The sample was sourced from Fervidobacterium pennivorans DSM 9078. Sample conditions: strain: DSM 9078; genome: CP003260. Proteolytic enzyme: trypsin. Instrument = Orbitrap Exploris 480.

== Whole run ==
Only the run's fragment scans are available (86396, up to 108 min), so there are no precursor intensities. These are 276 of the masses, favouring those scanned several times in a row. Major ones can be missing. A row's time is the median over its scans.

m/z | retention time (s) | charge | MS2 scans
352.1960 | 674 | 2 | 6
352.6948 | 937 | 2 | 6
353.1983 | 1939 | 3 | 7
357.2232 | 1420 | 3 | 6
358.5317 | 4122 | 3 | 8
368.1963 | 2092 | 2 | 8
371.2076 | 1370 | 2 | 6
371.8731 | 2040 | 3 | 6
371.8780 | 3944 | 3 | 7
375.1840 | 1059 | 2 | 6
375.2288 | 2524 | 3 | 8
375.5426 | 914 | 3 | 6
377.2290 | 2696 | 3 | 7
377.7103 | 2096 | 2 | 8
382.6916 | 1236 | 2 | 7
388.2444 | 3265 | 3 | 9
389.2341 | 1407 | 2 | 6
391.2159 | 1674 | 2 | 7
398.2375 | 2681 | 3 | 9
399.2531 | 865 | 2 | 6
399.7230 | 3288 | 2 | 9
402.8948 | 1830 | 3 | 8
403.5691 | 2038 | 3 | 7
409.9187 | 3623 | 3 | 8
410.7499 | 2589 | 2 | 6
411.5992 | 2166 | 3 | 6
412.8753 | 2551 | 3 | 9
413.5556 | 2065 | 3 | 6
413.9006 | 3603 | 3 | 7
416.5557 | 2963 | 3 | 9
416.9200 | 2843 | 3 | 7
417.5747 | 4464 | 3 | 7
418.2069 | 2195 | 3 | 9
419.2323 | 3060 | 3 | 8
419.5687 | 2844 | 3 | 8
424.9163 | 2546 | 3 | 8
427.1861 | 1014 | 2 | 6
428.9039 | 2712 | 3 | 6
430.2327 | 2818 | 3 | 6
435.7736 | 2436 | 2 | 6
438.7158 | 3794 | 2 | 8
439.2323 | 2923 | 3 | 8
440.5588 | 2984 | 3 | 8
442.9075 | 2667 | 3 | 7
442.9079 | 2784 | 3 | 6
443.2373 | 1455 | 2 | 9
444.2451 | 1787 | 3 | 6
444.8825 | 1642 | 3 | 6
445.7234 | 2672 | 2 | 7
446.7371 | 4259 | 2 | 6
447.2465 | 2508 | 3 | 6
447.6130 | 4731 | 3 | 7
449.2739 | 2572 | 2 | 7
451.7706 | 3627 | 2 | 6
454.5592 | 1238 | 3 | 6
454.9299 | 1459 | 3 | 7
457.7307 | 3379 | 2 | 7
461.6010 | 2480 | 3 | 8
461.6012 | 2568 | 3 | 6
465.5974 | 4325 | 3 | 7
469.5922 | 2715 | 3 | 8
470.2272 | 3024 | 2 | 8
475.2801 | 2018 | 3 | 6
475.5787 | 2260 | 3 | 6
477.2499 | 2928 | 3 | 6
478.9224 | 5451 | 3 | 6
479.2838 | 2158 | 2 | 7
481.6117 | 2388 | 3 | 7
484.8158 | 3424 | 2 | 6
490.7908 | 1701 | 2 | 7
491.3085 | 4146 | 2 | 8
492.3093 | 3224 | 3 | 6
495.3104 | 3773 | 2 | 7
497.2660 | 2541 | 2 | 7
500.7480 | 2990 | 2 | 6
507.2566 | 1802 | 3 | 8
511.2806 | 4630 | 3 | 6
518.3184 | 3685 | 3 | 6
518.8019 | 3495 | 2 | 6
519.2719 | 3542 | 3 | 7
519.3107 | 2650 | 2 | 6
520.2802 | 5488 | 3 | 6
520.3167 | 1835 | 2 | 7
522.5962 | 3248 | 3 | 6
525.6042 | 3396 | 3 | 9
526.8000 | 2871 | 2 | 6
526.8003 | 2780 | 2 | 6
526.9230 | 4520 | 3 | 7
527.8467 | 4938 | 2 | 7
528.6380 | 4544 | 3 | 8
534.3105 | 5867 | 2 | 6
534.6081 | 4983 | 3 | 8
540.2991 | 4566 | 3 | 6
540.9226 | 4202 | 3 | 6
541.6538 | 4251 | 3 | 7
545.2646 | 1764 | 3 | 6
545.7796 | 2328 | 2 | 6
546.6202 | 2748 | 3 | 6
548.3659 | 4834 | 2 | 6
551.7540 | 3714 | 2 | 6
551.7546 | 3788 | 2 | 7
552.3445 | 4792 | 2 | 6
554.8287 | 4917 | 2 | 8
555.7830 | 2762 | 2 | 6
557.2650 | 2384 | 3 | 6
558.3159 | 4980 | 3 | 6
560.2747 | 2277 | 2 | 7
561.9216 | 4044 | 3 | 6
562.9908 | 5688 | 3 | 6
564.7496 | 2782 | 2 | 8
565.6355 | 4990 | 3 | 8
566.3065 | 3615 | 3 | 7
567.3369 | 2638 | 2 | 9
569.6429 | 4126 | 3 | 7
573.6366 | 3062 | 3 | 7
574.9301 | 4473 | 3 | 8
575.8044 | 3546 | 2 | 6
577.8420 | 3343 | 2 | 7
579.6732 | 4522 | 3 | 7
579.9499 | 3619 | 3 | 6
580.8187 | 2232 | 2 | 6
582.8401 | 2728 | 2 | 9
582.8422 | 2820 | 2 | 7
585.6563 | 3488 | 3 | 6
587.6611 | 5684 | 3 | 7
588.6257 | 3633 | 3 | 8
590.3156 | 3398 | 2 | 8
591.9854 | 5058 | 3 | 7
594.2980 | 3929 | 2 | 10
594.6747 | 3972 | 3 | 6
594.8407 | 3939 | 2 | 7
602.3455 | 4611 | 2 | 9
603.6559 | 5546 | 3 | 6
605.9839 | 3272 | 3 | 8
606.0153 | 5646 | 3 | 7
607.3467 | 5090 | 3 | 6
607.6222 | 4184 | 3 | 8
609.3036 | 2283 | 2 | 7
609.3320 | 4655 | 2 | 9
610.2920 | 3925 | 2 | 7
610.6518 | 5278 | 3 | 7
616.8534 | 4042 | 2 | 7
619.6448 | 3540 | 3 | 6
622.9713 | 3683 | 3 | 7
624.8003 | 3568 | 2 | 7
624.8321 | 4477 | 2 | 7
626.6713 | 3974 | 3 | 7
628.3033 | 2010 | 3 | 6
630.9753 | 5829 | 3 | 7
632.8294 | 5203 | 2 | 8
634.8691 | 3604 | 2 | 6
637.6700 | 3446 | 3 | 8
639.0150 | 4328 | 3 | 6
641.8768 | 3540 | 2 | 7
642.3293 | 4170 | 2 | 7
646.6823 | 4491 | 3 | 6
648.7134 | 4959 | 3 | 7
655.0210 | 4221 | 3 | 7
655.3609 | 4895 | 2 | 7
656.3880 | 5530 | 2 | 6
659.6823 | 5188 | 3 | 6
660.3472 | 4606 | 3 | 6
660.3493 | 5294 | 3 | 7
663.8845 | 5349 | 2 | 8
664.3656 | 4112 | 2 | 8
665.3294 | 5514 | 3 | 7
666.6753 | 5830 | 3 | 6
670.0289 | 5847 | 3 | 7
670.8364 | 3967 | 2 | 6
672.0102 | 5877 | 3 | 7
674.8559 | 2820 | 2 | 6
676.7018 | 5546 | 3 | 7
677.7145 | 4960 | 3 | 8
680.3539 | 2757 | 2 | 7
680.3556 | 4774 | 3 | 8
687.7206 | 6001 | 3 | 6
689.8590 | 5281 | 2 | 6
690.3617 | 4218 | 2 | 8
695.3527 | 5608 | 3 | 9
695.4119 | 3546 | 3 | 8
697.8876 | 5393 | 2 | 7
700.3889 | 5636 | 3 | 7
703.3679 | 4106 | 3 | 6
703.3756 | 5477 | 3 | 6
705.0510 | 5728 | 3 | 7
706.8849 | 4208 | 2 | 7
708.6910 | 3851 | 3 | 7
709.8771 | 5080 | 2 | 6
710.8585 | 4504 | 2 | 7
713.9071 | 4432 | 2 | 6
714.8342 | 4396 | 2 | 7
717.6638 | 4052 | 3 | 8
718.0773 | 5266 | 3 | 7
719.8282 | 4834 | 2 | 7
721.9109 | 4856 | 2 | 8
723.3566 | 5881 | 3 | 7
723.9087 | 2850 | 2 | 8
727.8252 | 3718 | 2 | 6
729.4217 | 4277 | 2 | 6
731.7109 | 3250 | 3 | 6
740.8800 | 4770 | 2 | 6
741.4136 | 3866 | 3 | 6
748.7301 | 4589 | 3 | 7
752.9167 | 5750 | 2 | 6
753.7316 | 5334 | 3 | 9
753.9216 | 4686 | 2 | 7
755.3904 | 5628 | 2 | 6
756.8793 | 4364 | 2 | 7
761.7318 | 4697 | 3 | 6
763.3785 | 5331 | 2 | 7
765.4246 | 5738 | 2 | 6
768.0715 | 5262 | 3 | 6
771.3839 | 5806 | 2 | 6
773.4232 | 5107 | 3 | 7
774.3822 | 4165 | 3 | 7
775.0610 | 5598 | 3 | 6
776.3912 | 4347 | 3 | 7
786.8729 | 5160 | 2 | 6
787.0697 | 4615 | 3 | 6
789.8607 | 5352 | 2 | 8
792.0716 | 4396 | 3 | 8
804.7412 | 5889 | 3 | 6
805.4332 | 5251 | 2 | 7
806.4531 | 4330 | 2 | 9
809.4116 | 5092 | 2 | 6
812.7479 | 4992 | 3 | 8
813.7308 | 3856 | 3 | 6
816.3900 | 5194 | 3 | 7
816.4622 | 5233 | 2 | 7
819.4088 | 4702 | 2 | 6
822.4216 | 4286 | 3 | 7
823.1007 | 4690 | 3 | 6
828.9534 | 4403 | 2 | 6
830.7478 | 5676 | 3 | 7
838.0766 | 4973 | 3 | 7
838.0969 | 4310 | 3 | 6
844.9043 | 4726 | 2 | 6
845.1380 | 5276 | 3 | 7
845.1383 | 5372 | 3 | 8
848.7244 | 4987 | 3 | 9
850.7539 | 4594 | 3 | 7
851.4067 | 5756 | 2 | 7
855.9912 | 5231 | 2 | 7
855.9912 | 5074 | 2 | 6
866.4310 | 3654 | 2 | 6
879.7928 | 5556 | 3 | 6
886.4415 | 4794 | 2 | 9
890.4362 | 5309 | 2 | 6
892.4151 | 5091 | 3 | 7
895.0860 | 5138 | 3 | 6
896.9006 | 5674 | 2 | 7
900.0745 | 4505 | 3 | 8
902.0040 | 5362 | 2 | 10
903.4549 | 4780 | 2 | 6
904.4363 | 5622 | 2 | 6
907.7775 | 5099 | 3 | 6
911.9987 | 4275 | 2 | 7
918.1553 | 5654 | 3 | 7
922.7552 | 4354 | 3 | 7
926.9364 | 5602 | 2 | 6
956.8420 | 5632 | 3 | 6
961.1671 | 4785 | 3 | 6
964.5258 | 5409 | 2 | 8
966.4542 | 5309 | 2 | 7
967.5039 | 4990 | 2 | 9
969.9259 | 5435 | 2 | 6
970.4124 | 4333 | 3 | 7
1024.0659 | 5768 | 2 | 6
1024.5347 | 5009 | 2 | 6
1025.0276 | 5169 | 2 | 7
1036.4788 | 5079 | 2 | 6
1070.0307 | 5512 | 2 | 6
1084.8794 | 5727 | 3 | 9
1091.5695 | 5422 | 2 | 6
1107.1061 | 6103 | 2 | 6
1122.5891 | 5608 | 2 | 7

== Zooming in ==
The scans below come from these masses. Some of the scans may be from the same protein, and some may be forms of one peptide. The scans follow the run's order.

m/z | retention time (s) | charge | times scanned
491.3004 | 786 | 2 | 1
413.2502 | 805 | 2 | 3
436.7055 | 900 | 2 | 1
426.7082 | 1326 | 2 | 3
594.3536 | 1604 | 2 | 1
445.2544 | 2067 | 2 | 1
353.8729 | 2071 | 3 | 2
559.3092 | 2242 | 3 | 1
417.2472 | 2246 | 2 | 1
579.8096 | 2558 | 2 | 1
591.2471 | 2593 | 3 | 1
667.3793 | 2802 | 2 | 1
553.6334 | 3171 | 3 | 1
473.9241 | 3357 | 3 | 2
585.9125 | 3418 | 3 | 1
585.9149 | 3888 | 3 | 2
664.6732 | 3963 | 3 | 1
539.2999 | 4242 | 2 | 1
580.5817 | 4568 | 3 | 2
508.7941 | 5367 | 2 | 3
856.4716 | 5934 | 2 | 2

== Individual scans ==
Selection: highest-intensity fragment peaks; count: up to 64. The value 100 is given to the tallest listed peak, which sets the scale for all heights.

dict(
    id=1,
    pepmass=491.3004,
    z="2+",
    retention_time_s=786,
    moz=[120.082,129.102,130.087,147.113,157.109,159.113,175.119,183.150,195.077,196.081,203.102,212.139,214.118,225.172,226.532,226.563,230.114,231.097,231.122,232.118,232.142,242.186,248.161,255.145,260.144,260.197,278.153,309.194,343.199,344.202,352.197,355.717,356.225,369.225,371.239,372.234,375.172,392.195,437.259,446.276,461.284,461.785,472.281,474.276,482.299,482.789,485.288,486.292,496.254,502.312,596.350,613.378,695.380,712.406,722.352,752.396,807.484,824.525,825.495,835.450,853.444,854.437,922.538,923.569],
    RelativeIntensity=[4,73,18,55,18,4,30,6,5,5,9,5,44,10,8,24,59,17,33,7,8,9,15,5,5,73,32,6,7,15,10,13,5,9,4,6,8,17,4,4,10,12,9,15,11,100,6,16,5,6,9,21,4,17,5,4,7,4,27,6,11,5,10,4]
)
Leading candidate: RISGAKPPR
Est. probability: 99%
Matched peaks: 157.11: y1-H2O+; 175.12: y1+; 255.15: y2-NH3+; 352.20: y3-NH3+; 355.72: b7++; 369.23: y3+; 482.30: precursor-H2O++; 482.79: precursor-NH3++; 485.29: b5+; 596.35: b6-NH3+; 613.38: b6+; 695.38: y7-NH3+; 712.41: y7+; 807.48: b8+; 825.50: y8+

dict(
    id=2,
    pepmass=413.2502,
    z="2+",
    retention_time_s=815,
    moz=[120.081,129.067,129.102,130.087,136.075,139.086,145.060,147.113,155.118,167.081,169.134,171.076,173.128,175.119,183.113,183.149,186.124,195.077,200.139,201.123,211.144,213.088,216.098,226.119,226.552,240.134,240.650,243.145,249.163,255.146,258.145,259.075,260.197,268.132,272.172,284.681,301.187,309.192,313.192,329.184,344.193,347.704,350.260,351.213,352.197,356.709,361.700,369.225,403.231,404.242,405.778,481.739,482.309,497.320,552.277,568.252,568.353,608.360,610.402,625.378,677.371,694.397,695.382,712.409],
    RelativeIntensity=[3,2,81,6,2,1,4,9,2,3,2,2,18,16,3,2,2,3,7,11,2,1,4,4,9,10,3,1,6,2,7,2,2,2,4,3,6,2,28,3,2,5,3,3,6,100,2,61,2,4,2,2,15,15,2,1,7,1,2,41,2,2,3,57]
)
Compared with scan 1, this peptide measures about 156.10 Da lighter. Shared peaks include scan 1's y1+, y3+ and y7+. Moved by the same mass: scan 1's b5+ to 329.18 (b4+ here).
Leading candidate: ISGAKPPR
Est. probability: 99%
Matched peaks: 129.07: internal-GA; 145.06: internal-SG; 173.13: a2+; 175.12: y1+; 183.11: b2-H2O+; 200.14: internal-AK; 201.12: b2+; 216.10: internal-SGA; 240.13: b3-H2O+; 240.65: y4-NH3++; 249.16: y4++; 255.15: y2-NH3+; 258.15: b3+; 272.17: y2+; 284.68: y5++; 301.19: a4+; 313.19: y6++; 329.18: b4+; 344.19: internal-SGAK; 347.70: y7-H2O++; 351.21: y3-H2O+; 352.20: y3-NH3+; 356.71: y7++; 369.23: y3+; 404.24: precursor-H2O++; 497.32: y4+; 568.35: y5+; 625.38: y6+; 694.40: y7-H2O+; 695.38: y7-NH3+; 712.41: y7+

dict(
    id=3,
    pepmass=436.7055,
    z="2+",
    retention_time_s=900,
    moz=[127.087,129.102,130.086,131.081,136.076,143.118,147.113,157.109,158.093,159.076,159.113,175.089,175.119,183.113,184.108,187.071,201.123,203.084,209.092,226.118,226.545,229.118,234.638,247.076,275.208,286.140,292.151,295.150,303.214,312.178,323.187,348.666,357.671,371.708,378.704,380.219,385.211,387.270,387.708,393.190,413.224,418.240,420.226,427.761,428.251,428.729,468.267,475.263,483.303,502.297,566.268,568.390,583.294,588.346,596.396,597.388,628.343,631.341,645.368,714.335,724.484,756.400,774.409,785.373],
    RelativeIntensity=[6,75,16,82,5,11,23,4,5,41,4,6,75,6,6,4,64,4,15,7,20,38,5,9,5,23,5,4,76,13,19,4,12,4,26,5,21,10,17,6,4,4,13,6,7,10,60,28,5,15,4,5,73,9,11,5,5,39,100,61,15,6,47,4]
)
Leading candidate: SAMDGVHR
Est. probability: 99%
Matched peaks: 131.08: a2+; 157.11: y1-H2O+; 158.09: y1-NH3+; 159.08: b2+; 175.12: y1+; 234.64: y4++; 292.15: y5++; 295.15: y2-NH3+; 312.18: y2+; 348.67: y6-H2O++; 357.67: y6++; 393.19: y7++; 468.27: y4+; 566.27: y5-NH3+; 583.29: y5+; 714.34: y6+; 785.37: y7+

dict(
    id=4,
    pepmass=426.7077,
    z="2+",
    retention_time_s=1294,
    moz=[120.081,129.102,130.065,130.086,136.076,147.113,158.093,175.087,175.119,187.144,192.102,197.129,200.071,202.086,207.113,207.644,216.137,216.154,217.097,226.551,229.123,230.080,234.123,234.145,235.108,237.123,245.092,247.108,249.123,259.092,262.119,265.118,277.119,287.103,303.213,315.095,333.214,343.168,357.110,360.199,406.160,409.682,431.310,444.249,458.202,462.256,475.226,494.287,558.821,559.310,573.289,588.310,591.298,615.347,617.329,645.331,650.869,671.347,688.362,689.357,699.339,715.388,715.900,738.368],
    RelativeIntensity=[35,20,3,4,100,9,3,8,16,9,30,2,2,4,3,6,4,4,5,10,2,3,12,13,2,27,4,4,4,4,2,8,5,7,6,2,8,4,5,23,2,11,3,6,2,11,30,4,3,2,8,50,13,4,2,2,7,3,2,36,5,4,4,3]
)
Leading candidate: NFEEVSK
Est. probability: 99%
Matched peaks: 120.08: immonium F; 129.10: y1-H2O+; 130.09: y1-NH3+; 147.11: y1+; 216.14: y2-H2O+; 234.12: a2+; 234.15: y2+; 245.09: b2-NH3+; 262.12: b2+; 333.21: y3+; 406.16: internal-FEE; 444.25: y4-H2O+; 462.26: y4+; 573.29: y5-H2O+; 591.30: y5+; 738.37: y6+

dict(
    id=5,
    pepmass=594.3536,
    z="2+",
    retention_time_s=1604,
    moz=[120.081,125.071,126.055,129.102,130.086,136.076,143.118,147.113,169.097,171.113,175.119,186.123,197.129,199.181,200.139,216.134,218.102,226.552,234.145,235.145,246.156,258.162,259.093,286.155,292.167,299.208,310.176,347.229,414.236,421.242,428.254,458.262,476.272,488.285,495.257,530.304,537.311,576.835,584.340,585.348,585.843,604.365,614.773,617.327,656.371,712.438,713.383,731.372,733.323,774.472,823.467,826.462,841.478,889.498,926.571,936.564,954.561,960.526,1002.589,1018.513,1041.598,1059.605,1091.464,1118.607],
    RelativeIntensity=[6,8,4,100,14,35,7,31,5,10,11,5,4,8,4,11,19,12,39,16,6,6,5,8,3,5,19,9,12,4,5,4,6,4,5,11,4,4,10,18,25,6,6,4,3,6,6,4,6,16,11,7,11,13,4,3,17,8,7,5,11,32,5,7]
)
Leading candidate: KGLDGLKEISK
Est. probability: 99%
Matched peaks: 129.10: y1-H2O+; 130.09: y1-NH3+; 143.12: internal-GL-CO; 147.11: y1+; 169.10: b2-NH3+; 171.11: internal-GL; 186.12: b2+; 216.13: y2-H2O+; 234.15: y2+; 299.21: b3+; 347.23: y3+; 414.24: b4+; 421.24: b8++; 458.26: y4-H2O+; 476.27: y4+; 530.30: y10++; 584.34: b6+; 585.35: precursor-H2O++; 585.84: precursor-NH3++; 604.37: y5+; 712.44: b7+; 774.47: y7+; 823.47: b8-H2O+; 841.48: b8+; 889.50: y8+; 926.57: a9+; 954.56: b9+; 1002.59: y9+; 1041.60: b10+; 1059.61: y10+

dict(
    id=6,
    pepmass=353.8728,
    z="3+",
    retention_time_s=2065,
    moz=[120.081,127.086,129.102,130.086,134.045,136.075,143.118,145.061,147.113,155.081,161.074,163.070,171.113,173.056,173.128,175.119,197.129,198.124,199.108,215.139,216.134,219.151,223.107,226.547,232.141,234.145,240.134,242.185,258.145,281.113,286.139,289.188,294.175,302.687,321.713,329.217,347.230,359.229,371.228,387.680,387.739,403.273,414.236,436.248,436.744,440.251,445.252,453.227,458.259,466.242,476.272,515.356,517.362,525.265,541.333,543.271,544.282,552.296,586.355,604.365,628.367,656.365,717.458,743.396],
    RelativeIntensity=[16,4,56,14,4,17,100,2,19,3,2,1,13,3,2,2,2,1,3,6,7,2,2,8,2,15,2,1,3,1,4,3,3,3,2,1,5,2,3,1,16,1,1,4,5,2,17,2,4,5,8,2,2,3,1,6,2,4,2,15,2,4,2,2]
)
Against scan 5, this peptide measures about 128.10 Da lighter. Recurring here: that scan's y1+, y2+, y3+, y4+ and y5+. Shifted by that mass: scan 5's b3+ to 171.11 (b2+ here), b4+ to 286.14 (b3+ here).
Leading candidate: GLDGLKEISK
Est. probability: 99%
Matched peaks: 129.10: y1-H2O+; 130.09: y1-NH3+; 143.12: a2+; 145.06: internal-DG-CO; 147.11: y1+; 171.11: b2+; 173.06: internal-DG; 216.13: y2-H2O+; 234.15: y2+; 242.19: internal-LK; 258.15: a3+; 286.14: b3+; 294.18: y5-NH3++; 302.69: y5++; 329.22: y3-H2O+; 347.23: y3+; 359.23: y6++; 371.23: internal-LKE; 387.74: y7++; 414.24: internal-DGLK; 436.25: y8-H2O++; 436.74: y8-NH3++; 445.25: y8++; 458.26: y4-H2O+; 476.27: y4+; 586.36: y5-H2O+; 604.37: y5+

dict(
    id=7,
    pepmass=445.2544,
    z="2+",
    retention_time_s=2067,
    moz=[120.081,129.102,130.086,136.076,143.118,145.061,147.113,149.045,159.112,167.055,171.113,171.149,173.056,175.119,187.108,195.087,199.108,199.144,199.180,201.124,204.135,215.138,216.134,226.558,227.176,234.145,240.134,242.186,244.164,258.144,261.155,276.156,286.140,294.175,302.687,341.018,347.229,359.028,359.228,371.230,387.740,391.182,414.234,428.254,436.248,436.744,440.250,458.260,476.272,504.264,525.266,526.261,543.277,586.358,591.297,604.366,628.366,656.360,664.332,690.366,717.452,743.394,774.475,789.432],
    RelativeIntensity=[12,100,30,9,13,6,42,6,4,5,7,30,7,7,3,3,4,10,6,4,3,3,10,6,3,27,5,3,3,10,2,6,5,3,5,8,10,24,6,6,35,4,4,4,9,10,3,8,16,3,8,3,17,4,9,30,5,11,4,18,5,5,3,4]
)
Against scan 6, the neutral mass is about 170.10 Da lighter. Shared peaks include scan 6's y1+, y2+, y3+, y4+, y5+, y5++, y6++ and y7++.
Leading candidate: DGLKEISK
Est. probability: 99%
Matched peaks: 129.10: y1-H2O+; 130.09: y1-NH3+; 143.12: internal-GL-CO; 145.06: a2+; 147.11: y1+; 171.11: internal-GL; 173.06: b2+; 199.11: b4-NH3++; 201.12: internal-IS; 216.13: y2-H2O+; 234.15: y2+; 242.19: internal-LK; 258.14: a3+; 286.14: b3+; 294.18: y5-NH3++; 302.69: y5++; 347.23: y3+; 359.23: y6++; 371.23: internal-LKE; 387.74: y7++; 414.23: b4+; 428.25: internal-GLKE; 436.25: precursor-H2O++; 436.74: precursor-NH3++; 458.26: y4-H2O+; 476.27: y4+; 525.27: b5-H2O+; 543.28: b5+; 586.36: y5-H2O+; 604.37: y5+; 628.37: a6+; 656.36: b6+; 717.45: y6+; 743.39: b7+; 774.48: y7+

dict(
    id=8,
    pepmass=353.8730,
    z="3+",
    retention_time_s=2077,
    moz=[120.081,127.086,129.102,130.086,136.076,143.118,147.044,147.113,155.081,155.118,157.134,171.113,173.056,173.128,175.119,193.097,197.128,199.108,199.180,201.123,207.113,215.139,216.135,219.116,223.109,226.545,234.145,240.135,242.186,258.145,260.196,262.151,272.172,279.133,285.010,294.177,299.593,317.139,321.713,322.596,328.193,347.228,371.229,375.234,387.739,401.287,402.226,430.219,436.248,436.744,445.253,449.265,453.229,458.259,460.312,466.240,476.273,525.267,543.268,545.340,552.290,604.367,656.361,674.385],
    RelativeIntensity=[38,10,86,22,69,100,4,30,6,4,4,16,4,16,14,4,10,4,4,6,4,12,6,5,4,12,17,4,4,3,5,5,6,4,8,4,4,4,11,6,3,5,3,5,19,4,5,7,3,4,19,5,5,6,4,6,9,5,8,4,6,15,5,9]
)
Same precursor as scan 6 and at about the same time. Shared peaks include that scan's b2+, y1+, y2+, y3+, y4+, y5+, y7++ and y8++.
Leading candidate: GLDGLKEISK
Est. probability: 99%
Matched peaks: 129.10: y1-H2O+; 130.09: y1-NH3+; 143.12: a2+; 147.11: y1+; 171.11: b2+; 216.14: y2-H2O+; 234.15: y2+; 258.15: a3+; 294.18: y5-NH3++; 347.23: y3+; 371.23: internal-LKE; 387.74: y7++; 436.25: y8-H2O++; 436.74: y8-NH3++; 445.25: y8++; 458.26: y4-H2O+; 476.27: y4+; 604.37: y5+

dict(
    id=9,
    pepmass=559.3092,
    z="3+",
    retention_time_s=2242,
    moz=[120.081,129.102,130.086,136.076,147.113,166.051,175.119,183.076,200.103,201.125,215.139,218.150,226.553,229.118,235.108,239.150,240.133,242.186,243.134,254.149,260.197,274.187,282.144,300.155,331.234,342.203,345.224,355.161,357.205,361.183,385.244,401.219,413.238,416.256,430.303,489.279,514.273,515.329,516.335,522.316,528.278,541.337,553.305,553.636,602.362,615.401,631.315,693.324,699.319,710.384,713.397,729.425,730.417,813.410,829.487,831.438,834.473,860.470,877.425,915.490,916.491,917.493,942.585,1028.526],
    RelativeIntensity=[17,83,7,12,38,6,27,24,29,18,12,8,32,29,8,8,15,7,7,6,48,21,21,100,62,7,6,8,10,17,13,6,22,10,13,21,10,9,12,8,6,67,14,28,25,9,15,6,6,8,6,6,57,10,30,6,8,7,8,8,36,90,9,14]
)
Leading candidate: QKDFNTLVQIKGER
Est. probability: 99%
Matched peaks: 120.08: b2-H2O++; 175.12: y1+; 239.15: b2-H2O+; 240.13: b2-NH3+; 355.16: b3-NH3+; 357.21: y6-NH3++; 361.18: y3+; 489.28: y4+; 522.32: y9++; 553.31: precursor-H2O+++; 553.64: precursor-NH3+++; 602.36: y5+; 710.38: y12++; 713.40: y6-NH3+; 730.42: y6+; 829.49: y7+; 942.59: y8+
Likely also present: AQGEDVVAGIR/2 at m/z 557.80, with 200.10: b2+; 345.22: y3+; 515.33: y5+; 729.43: y7+; 915.49: y9+

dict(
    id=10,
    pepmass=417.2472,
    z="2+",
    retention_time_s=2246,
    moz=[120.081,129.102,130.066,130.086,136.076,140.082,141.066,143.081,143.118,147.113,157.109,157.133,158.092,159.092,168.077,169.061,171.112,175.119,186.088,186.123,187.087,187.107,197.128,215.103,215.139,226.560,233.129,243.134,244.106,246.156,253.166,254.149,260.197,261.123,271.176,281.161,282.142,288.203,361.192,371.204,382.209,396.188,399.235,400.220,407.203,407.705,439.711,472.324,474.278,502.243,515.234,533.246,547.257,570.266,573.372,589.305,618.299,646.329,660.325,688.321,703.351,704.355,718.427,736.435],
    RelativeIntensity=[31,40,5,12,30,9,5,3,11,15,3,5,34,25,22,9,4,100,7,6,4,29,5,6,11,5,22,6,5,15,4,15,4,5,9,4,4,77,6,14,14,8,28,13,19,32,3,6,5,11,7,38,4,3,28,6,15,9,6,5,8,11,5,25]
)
Leading candidate: PYTAIIR
Est. probability: 98%
Matched peaks: 136.08: immonium Y; 157.11: y1-H2O+; 158.09: y1-NH3+; 175.12: y1+; 233.13: a2+; 261.12: b2+; 271.18: y2-NH3+; 288.20: y2+; 472.32: y4+; 573.37: y5+; 718.43: y6-H2O+; 736.44: y6+

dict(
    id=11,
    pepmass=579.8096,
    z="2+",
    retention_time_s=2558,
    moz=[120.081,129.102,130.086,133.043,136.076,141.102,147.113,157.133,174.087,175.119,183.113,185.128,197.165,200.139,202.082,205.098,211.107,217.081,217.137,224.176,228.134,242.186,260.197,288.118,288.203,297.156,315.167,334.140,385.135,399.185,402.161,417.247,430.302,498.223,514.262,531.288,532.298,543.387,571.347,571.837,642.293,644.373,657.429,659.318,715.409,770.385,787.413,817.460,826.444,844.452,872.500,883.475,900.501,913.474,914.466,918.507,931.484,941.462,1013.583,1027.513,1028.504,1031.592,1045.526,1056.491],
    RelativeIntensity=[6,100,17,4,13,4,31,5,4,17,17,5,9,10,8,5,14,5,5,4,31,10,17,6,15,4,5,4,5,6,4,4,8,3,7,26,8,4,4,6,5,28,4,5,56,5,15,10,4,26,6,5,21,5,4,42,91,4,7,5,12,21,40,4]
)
Leading candidate: INSEAINELR
Est. probability: 99%
Matched peaks: 157.13: internal-AI-CO; 174.09: internal-NS-CO; 175.12: y1+; 185.13: internal-AI; 200.14: a2+; 202.08: internal-NS; 211.11: b2-NH3+; 217.08: internal-SE; 228.13: b2+; 288.12: internal-SEA; 288.20: y2+; 297.16: b3-H2O+; 315.17: b3+; 402.16: internal-NSEA; 417.25: y3+; 498.22: b5-NH3+; 514.26: y4-NH3+; 531.29: y4+; 644.37: y5+; 715.41: y6+; 826.44: y7-H2O+; 844.45: y7+; 913.47: y8-H2O+; 931.48: y8+; 1027.51: y9-H2O+; 1028.50: y9-NH3+; 1045.53: y9+
Likely also present: KLTC(+57.02)NLGILK/2 at m/z 580.35, with 147.11: y1+; 242.19: b2+; 260.20: y2+; 430.30: y4+; 543.39: y5+; 657.43: y6+; 787.41: b7+; 817.46: y7+; 900.50: b8+; 918.51: y8+; 1013.58: b9+; 1031.59: y9+

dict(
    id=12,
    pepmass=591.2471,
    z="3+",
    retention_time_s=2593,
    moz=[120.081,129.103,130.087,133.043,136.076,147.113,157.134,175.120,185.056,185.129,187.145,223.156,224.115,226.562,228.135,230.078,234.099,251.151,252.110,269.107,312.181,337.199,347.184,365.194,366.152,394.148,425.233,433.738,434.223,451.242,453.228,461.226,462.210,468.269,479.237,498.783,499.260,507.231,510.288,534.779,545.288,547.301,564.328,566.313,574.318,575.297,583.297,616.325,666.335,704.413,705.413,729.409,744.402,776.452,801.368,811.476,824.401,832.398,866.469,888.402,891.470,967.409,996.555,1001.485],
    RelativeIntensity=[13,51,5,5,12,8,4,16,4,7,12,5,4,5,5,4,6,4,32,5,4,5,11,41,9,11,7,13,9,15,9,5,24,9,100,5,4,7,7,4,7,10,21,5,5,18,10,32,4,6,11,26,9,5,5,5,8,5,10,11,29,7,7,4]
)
Against scan 3, the neutral mass is about 899.32 Da heavier. Recurring here: that scan's y1+, y2+, y4+ and y5+.
Leading candidate: DNC(+57.02)M(+15.99)SFLSAM(+15.99)DGVHR
Est. probability: 90%
Matched peaks: 120.08: immonium F; 133.04: immonium C(cam); 175.12: y1+; 230.08: b2+; 312.18: y2+; 451.24: y4-NH3+; 468.27: y4+; 583.30: y5+; 666.34: y6-CH4SO+; 801.37: y7+; 824.40: y8-CH4SO+; 888.40: y8+; 1001.49: y9+
Likely also present: IAMHIAAMAPR/2 at m/z 591.32, with 185.13: b2+; 453.23: b4+; 545.29: y5+; 566.31: b5+; 616.33: y6+; 729.41: y7+; 866.47: y8+

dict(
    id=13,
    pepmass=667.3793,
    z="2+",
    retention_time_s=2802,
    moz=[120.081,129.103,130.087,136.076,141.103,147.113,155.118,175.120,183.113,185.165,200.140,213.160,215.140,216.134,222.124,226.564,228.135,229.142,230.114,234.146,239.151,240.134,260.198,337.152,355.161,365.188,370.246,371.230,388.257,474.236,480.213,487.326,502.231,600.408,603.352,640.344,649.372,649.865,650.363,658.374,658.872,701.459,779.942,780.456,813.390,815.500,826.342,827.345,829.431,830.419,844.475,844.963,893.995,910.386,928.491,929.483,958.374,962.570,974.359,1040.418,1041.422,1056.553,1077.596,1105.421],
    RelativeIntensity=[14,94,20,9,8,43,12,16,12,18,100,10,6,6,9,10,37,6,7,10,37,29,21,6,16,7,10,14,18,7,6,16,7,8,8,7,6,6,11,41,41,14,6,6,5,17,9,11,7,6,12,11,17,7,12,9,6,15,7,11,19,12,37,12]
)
Compared with scan 9, the neutral mass is about 342.16 Da lighter. Moved by the same mass: that scan's y4+ to 147.11 (y1+ here), y5+ to 260.20 (y2+ here), y6+ to 388.26 (y3+ here), y7+ to 487.33 (y4+ here).
Leading candidate: QKDFNTLVQIK
Est. probability: 99%
Matched peaks: 120.08: immonium F; 129.10: y1-H2O+; 130.09: y1-NH3+; 147.11: y1+; 185.17: internal-LV-CO; 200.14: internal-VQ-CO; 213.16: internal-LV; 215.14: internal-TL; 228.14: internal-VQ; 239.15: b2-H2O+; 240.13: b2-NH3+; 260.20: y2+; 355.16: b3-NH3+; 370.25: y3-H2O+; 371.23: y3-NH3+; 388.26: y3+; 487.33: y4+; 502.23: b4-NH3+; 600.41: y5+; 603.35: y10++; 658.37: precursor-H2O++; 658.87: precursor-NH3++; 701.46: y6+; 815.50: y7+; 928.49: b8-H2O+; 929.48: b8-NH3+; 962.57: y8+; 1056.55: b9-H2O+; 1077.60: y9+

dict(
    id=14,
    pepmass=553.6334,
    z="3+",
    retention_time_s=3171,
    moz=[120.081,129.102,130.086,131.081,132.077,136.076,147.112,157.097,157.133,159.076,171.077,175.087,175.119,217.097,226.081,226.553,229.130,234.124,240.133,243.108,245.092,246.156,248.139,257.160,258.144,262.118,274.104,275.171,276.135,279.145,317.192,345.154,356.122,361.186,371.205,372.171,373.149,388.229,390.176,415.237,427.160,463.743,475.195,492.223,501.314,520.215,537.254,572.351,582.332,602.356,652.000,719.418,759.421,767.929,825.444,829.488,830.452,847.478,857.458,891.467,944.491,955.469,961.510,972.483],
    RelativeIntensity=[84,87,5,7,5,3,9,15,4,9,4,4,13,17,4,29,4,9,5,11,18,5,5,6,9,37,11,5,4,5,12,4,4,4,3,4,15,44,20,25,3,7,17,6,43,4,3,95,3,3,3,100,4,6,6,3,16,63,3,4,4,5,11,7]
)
Relative to scan 9, this peptide measures about 17.03 Da lighter. Shared peaks include that scan's y1+, y3+, y5+ and y7+.
Leading candidate: (-17.03)-QKDFNTLVQIKGER
Est. probability: 85%
Not ruled out: something unlisted (15%)
Matched peaks: 120.08: immonium F; 175.12: y1+; 240.13: b2+; 243.11: b4-NH3++; 361.19: y3+; 602.36: y5+; 829.49: y7+

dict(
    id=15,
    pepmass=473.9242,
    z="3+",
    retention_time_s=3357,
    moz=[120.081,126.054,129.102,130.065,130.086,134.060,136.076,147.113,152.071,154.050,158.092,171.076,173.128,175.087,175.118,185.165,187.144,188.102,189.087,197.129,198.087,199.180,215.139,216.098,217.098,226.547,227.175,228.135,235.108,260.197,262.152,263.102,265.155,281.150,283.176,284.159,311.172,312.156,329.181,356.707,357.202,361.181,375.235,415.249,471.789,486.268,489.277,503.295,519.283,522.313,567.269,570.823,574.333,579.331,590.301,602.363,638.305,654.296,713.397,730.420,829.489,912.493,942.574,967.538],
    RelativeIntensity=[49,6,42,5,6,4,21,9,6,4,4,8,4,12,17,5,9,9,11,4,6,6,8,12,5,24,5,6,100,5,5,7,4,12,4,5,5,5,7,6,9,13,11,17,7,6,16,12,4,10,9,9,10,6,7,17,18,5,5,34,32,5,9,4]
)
Relative to scan 9, this peptide measures about 256.16 Da lighter. Recurring here: that scan's y1+, y3+, y4+, y5+, y6+, y7+, y8+ and y9++.
Leading candidate: DFNTLVQIKGER
Est. probability: 99%
Matched peaks: 120.08: immonium F; 158.09: y1-NH3+; 175.12: y1+; 187.14: internal-TL-CO; 188.10: internal-NT-CO; 197.13: internal-TL-H2O; 198.09: internal-NT-H2O; 215.14: internal-TL; 216.10: internal-NT; 228.14: internal-VQ; 235.11: a2+; 263.10: b2+; 311.17: internal-NTL-H2O; 329.18: internal-NTL; 356.71: y6-H2O++; 357.20: y6-NH3++; 361.18: y3+; 415.25: y7++; 471.79: y8++; 489.28: y4+; 522.31: y9++; 570.82: y10-NH3++; 579.33: y10++; 602.36: y5+; 713.40: y6-NH3+; 730.42: y6+; 829.49: y7+; 942.57: y8+

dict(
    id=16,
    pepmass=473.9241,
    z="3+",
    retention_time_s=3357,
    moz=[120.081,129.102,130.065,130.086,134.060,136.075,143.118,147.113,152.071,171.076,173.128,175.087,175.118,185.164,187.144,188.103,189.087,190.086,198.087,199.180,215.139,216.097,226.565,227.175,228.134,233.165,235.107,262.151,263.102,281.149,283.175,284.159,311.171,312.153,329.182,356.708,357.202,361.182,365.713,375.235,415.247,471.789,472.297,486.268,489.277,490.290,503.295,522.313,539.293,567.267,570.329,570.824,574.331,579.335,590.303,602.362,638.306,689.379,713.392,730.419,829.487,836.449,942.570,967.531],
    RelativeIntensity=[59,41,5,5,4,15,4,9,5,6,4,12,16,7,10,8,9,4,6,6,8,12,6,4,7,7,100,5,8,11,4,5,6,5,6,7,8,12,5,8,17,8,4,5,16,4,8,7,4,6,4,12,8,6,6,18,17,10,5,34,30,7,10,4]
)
The same precursor as scan 15 and at about the same time. Shared peaks include that scan's y5+, y6+, y7+, y7++, y8+, y8++, y9++ and y10++.
Leading candidate: DFNTLVQIKGER
Est. probability: 99%
Matched peaks: 120.08: immonium F; 175.12: y1+; 187.14: internal-TL-CO; 188.10: internal-NT-CO; 198.09: internal-NT-H2O; 215.14: internal-TL; 216.10: internal-NT; 228.13: internal-VQ; 235.11: a2+; 263.10: b2+; 311.17: internal-NTL-H2O; 329.18: internal-NTL; 356.71: y6-H2O++; 357.20: y6-NH3++; 361.18: y3+; 365.71: y6++; 415.25: y7++; 471.79: y8++; 489.28: y4+; 522.31: y9++; 570.33: y10-H2O++; 570.82: y10-NH3++; 579.34: y10++; 602.36: y5+; 713.39: y6-NH3+; 730.42: y6+; 829.49: y7+; 942.57: y8+

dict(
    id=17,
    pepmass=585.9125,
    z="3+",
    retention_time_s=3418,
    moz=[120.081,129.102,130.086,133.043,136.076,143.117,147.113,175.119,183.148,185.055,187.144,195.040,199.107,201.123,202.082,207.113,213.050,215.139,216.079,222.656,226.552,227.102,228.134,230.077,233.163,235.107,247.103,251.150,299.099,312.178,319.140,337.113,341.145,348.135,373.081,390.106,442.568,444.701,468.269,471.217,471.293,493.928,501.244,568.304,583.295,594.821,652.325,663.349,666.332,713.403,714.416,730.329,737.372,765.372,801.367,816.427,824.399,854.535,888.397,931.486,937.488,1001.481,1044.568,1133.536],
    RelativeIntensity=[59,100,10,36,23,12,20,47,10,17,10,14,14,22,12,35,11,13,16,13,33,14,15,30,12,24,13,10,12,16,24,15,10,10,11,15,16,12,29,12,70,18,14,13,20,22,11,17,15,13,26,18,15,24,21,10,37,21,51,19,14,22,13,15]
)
Against scan 12, this peptide measures about 16.00 Da lighter. Recurring here: that scan's b2+, y1+, y2+, y4+, y5+, y7+, y8+ and y9+.
Leading candidate: DNC(+57.02)MSFLSAM(+15.99)DGVHR
Est. probability: 99%
Matched peaks: 120.08: immonium F; 133.04: immonium C(cam); 175.12: y1+; 202.08: a2+; 213.05: b2-NH3+; 230.08: b2+; 312.18: y2+; 373.08: b3-NH3+; 390.11: b3+; 444.70: y8++; 468.27: y4+; 501.24: y9++; 583.30: y5+; 666.33: y6-CH4SO+; 730.33: y6+; 737.37: y7-CH4SO+; 801.37: y7+; 824.40: y8-CH4SO+; 888.40: y8+; 937.49: y9-CH4SO+; 1001.48: y9+

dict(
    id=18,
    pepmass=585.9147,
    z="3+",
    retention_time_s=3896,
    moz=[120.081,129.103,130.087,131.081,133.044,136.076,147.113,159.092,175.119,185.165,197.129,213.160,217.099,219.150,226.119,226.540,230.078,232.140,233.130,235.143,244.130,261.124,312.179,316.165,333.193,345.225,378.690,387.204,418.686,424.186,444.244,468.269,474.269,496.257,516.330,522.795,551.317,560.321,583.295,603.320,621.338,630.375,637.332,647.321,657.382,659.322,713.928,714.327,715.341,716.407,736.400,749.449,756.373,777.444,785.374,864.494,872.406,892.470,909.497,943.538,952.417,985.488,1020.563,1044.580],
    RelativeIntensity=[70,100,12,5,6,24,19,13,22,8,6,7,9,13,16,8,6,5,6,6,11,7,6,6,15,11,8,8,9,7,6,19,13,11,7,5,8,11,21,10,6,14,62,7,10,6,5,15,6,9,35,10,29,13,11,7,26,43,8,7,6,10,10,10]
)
Same precursor as scan 17, but 8 min later. A modification may sit on another residue here, which would move the fragments between the two sites. Shared peaks include scan 17's b2+, y1+, y2+, y4+ and y5+.
Leading candidate: DNC(+57.02)M(+15.99)SFLSAMDGVHR
Est. probability: 99%
Matched peaks: 120.08: immonium F; 133.04: immonium C(cam); 175.12: y1+; 230.08: b2+; 312.18: y2+; 468.27: y4+; 583.30: y5+; 785.37: y7+; 872.41: y8+; 985.49: y9+
Likely also present: RFIVGGFDKVYEIGR/3 at m/z 585.99, with 232.14: y2+; 345.23: y3+; 474.27: y4+; 516.33: b4+; 630.38: b6+; 637.33: y5+; 736.40: y6+; 777.44: b7+; 864.49: y7+; 892.47: b8+; 1020.56: b9+

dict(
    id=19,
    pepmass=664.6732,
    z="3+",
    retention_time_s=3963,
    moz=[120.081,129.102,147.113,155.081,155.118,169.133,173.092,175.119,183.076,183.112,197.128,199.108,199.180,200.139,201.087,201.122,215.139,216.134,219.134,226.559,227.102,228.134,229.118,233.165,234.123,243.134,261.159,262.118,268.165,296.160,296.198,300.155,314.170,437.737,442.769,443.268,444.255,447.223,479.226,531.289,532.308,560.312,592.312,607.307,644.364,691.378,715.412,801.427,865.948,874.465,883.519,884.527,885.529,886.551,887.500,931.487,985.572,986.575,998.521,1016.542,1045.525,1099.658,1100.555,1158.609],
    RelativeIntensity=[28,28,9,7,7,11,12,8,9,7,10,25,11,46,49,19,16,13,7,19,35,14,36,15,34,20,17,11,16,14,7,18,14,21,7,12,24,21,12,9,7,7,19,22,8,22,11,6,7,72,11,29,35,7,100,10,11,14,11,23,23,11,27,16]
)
Relative to scan 11, the neutral mass is about 833.39 Da heavier. Shared peaks include that scan's y1+, y4+, y6+, y8+ and y9+.
Leading candidate: NFEEVSKINSEAINELR
Est. probability: 99%
Matched peaks: 120.08: immonium F; 175.12: y1+; 234.12: a2+; 262.12: b2+; 531.29: y4+; 715.41: y6+; 801.43: y14++; 865.95: y15++; 931.49: y8+; 1045.53: y9+; 1158.61: y10+

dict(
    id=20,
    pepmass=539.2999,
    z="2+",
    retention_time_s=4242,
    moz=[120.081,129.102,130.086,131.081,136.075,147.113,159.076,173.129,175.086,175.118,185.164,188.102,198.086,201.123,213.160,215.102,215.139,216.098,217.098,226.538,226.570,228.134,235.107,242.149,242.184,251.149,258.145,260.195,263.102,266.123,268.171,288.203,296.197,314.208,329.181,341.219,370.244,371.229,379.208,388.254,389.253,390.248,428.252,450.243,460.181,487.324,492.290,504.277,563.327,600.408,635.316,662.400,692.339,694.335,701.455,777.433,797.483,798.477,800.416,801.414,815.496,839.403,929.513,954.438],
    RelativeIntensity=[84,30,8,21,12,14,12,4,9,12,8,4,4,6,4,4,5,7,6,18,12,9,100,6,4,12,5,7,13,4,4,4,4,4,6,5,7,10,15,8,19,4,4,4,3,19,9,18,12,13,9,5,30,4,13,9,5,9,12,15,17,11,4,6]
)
Compared with scan 13, this peptide measures about 256.16 Da lighter. The peaks in common include that scan's y1+, y2+, y3+, y4+, y5+, y6+ and y7+.
Leading candidate: DFNTLVQIK
Est. probability: 99%
Matched peaks: 120.08: immonium F; 129.10: y1-H2O+; 130.09: y1-NH3+; 147.11: y1+; 185.16: internal-LV-CO; 188.10: internal-NT-CO; 198.09: internal-NT-H2O; 213.16: internal-LV; 215.14: internal-TL; 216.10: internal-NT; 228.13: internal-VQ; 235.11: a2+; 242.15: internal-QI; 242.18: y2-H2O+; 260.20: y2+; 263.10: b2+; 296.20: internal-TLV-H2O; 314.21: internal-TLV; 329.18: internal-NTL; 341.22: internal-LVQ; 370.24: y3-H2O+; 371.23: y3-NH3+; 388.25: y3+; 428.25: internal-NTLV; 460.18: b4-H2O+; 487.32: y4+; 600.41: y5+; 701.46: y6+; 797.48: y7-H2O+; 798.48: y7-NH3+; 815.50: y7+
Likely also present: IHQLAVDFGMDTLR/3 at m/z 539.28, with 175.12: y1+; 251.15: b2+; 288.20: y2+; 379.21: b3+; 389.25: y3+; 492.29: b4+; 504.28: y4+; 563.33: b5+; 635.32: y5+; 662.40: b6+; 692.34: y6+; 839.40: y7+; 954.44: y8+

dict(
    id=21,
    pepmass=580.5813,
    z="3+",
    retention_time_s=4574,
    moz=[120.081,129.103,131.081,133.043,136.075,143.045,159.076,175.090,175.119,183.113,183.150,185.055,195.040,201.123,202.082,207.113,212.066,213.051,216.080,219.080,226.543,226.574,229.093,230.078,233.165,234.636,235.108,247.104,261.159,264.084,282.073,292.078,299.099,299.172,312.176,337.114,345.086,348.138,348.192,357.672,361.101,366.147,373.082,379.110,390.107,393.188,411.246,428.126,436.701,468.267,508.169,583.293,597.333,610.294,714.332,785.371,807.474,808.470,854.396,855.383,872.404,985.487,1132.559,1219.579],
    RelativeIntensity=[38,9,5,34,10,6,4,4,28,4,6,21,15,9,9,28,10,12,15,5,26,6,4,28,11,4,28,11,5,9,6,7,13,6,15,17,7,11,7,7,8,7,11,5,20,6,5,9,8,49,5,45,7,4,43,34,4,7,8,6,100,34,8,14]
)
Against scan 17, this peptide measures about 15.99 Da lighter. Recurring here: that scan's b2+, b3+, y1+, y2+, y4+ and y5+. Moved by the same mass, divided by the ion's charge: scan 17's y6+ to 714.33, y7+ to 785.37, y8+ to 872.40, y8++ to 436.70, y9+ to 985.49.
Leading candidate: DNC(+57.02)MSFLSAMDGVHR
Est. probability: 99%
Matched peaks: 120.08: immonium F; 131.08: internal-SA-CO; 133.04: immonium C(cam); 159.08: internal-SA; 175.12: y1+; 183.11: internal-LS-H2O; 201.12: internal-LS; 202.08: a2+; 207.11: internal-SF-CO; 212.07: b2-H2O+; 213.05: b2-NH3+; 219.08: internal-MS; 230.08: b2+; 233.17: internal-FL-CO; 234.64: y4++; 235.11: internal-SF; 261.16: internal-FL; 264.08: internal-C(+57.02)M-CO; 292.08: internal-C(+57.02)M; 312.18: y2+; 348.14: internal-MSF-H2O; 348.19: internal-SFL; 357.67: y6++; 361.10: internal-C(+57.02)MS-H2O; 366.15: internal-MSF; 373.08: b3-NH3+; 379.11: internal-C(+57.02)MS; 390.11: b3+; 393.19: y7++; 411.25: y3+; 436.70: y8++; 468.27: y4+; 583.29: y5+; 610.29: y11++; 714.33: y6+; 785.37: y7+; 854.40: y8-H2O+; 855.38: y8-NH3+; 872.40: y8+; 985.49: y9+; 1132.56: y10+; 1219.58: y11+

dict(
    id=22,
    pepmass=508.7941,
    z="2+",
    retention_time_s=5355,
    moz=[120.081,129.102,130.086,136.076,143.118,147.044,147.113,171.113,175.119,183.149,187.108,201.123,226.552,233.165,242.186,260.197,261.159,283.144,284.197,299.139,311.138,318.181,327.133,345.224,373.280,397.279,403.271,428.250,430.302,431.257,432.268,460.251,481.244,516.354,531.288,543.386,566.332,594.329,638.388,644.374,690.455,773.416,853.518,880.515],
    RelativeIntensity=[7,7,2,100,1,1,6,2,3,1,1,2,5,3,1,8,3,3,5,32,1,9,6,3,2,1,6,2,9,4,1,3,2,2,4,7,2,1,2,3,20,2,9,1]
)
Leading candidate: YYFLGLLK
Est. probability: 99%
Matched peaks: 120.08: immonium F; 129.10: y1-H2O+; 130.09: y1-NH3+; 136.08: immonium Y; 143.12: internal-LG-CO; 147.11: y1+; 171.11: internal-LG; 233.17: internal-FL-CO; 242.19: y2-H2O+; 260.20: y2+; 261.16: internal-FL; 283.14: internal-YF-CO; 284.20: internal-LGL; 299.14: a2+; 311.14: internal-YF; 318.18: internal-FLG; 327.13: b2+; 373.28: y3+; 397.28: internal-LGLL; 430.30: y4+; 481.24: internal-YFLG; 543.39: y5+; 690.46: y6+; 853.52: y7+

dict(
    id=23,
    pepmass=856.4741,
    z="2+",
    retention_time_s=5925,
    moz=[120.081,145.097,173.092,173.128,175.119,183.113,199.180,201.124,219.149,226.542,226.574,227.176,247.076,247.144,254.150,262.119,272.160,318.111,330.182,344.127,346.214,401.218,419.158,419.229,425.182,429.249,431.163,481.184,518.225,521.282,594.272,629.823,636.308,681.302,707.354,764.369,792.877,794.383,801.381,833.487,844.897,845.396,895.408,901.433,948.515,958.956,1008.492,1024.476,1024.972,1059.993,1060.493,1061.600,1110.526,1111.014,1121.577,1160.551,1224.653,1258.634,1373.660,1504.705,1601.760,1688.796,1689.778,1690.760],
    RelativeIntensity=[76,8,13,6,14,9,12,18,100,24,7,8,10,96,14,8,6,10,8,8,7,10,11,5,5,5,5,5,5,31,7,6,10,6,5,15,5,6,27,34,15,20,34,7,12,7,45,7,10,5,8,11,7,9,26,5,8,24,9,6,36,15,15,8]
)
Leading candidate: IIFNYIDPYTAIIR
Est. probability: 90%
Matched peaks: 120.08: immonium F; 175.12: y1+; 199.18: a2+; 227.18: b2+; 833.49: y7+; 948.52: y8+; 1061.60: y9+; 1224.65: y10+
Likely also present: VFVTAMDISPMDHLLMQDAFQR/3 at m/z 855.75, with 247.14: b2+; 346.21: b3+; 521.28: y4+; 636.31: y5+; 764.37: b7+; 895.41: y7+; 1008.49: y8+; 1121.58: y9+; 1258.63: y10+; 1373.66: y11+; 1504.71: y12+; 1601.76: y13+; 1688.80: y14+

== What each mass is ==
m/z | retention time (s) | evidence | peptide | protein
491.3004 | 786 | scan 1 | RISGAKPPR | Methyl-accepting chemotaxis protein (H9UAL6)
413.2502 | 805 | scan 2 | ISGAKPPR | Methyl-accepting chemotaxis protein (H9UAL6)
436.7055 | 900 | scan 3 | SAMDGVHR | Methyl-accepting chemotaxis protein (H9UAL6)
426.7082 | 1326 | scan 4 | NFEEVSK | Methyl-accepting chemotaxis protein (H9UAL6)
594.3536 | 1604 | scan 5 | KGLDGLKEISK | Methyl-accepting chemotaxis protein (H9UAL6)
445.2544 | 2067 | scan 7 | DGLKEISK | Methyl-accepting chemotaxis protein (H9UAL6)
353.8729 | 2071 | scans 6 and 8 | GLDGLKEISK | Methyl-accepting chemotaxis protein (H9UAL6)
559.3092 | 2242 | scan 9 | QKDFNTLVQIKGER | Methyl-accepting chemotaxis protein (H9UAL6)
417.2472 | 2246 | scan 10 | PYTAIIR | Methyl-accepting chemotaxis protein (H9UAL6)
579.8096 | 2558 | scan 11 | INSEAINELR | Methyl-accepting chemotaxis protein (H9UAL6)
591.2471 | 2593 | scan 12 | DNC(+57.02)M(+15.99)SFLSAM(+15.99)DGVHR | Methyl-accepting chemotaxis protein (H9UAL6)
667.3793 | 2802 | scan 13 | QKDFNTLVQIK | Methyl-accepting chemotaxis protein (H9UAL6)
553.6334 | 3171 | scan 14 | (-17.03)-QKDFNTLVQIKGER | Methyl-accepting chemotaxis protein (H9UAL6)
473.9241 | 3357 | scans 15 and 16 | DFNTLVQIKGER | Methyl-accepting chemotaxis protein (H9UAL6)
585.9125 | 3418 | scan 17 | DNC(+57.02)MSFLSAM(+15.99)DGVHR | Methyl-accepting chemotaxis protein (H9UAL6)
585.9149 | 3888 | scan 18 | DNC(+57.02)M(+15.99)SFLSAMDGVHR | Methyl-accepting chemotaxis protein (H9UAL6)
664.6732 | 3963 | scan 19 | NFEEVSKINSEAINELR | Methyl-accepting chemotaxis protein (H9UAL6)
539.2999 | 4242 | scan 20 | DFNTLVQIK | Methyl-accepting chemotaxis protein (H9UAL6)
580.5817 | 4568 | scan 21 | DNC(+57.02)MSFLSAMDGVHR | Methyl-accepting chemotaxis protein (H9UAL6)
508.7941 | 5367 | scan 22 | YYFLGLLK | Methyl-accepting chemotaxis protein (H9UAL6)
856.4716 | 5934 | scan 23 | IIFNYIDPYTAIIR | Methyl-accepting chemotaxis protein (H9UAL6)

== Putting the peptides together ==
- Scans 1, 2, 3, 4, 5, 6, 7, 8, 9, 10, 11, 12, 13, 14, 15, 16, 17, 18, 19, 20, 21, 22 and 23: 17 peptides of Methyl-accepting chemotaxis protein (Ferpe_0419, H9UAL6). These scans cover residues 89-103, 108-130, 139-146, 251-261 and 265-295 of its 604 residues.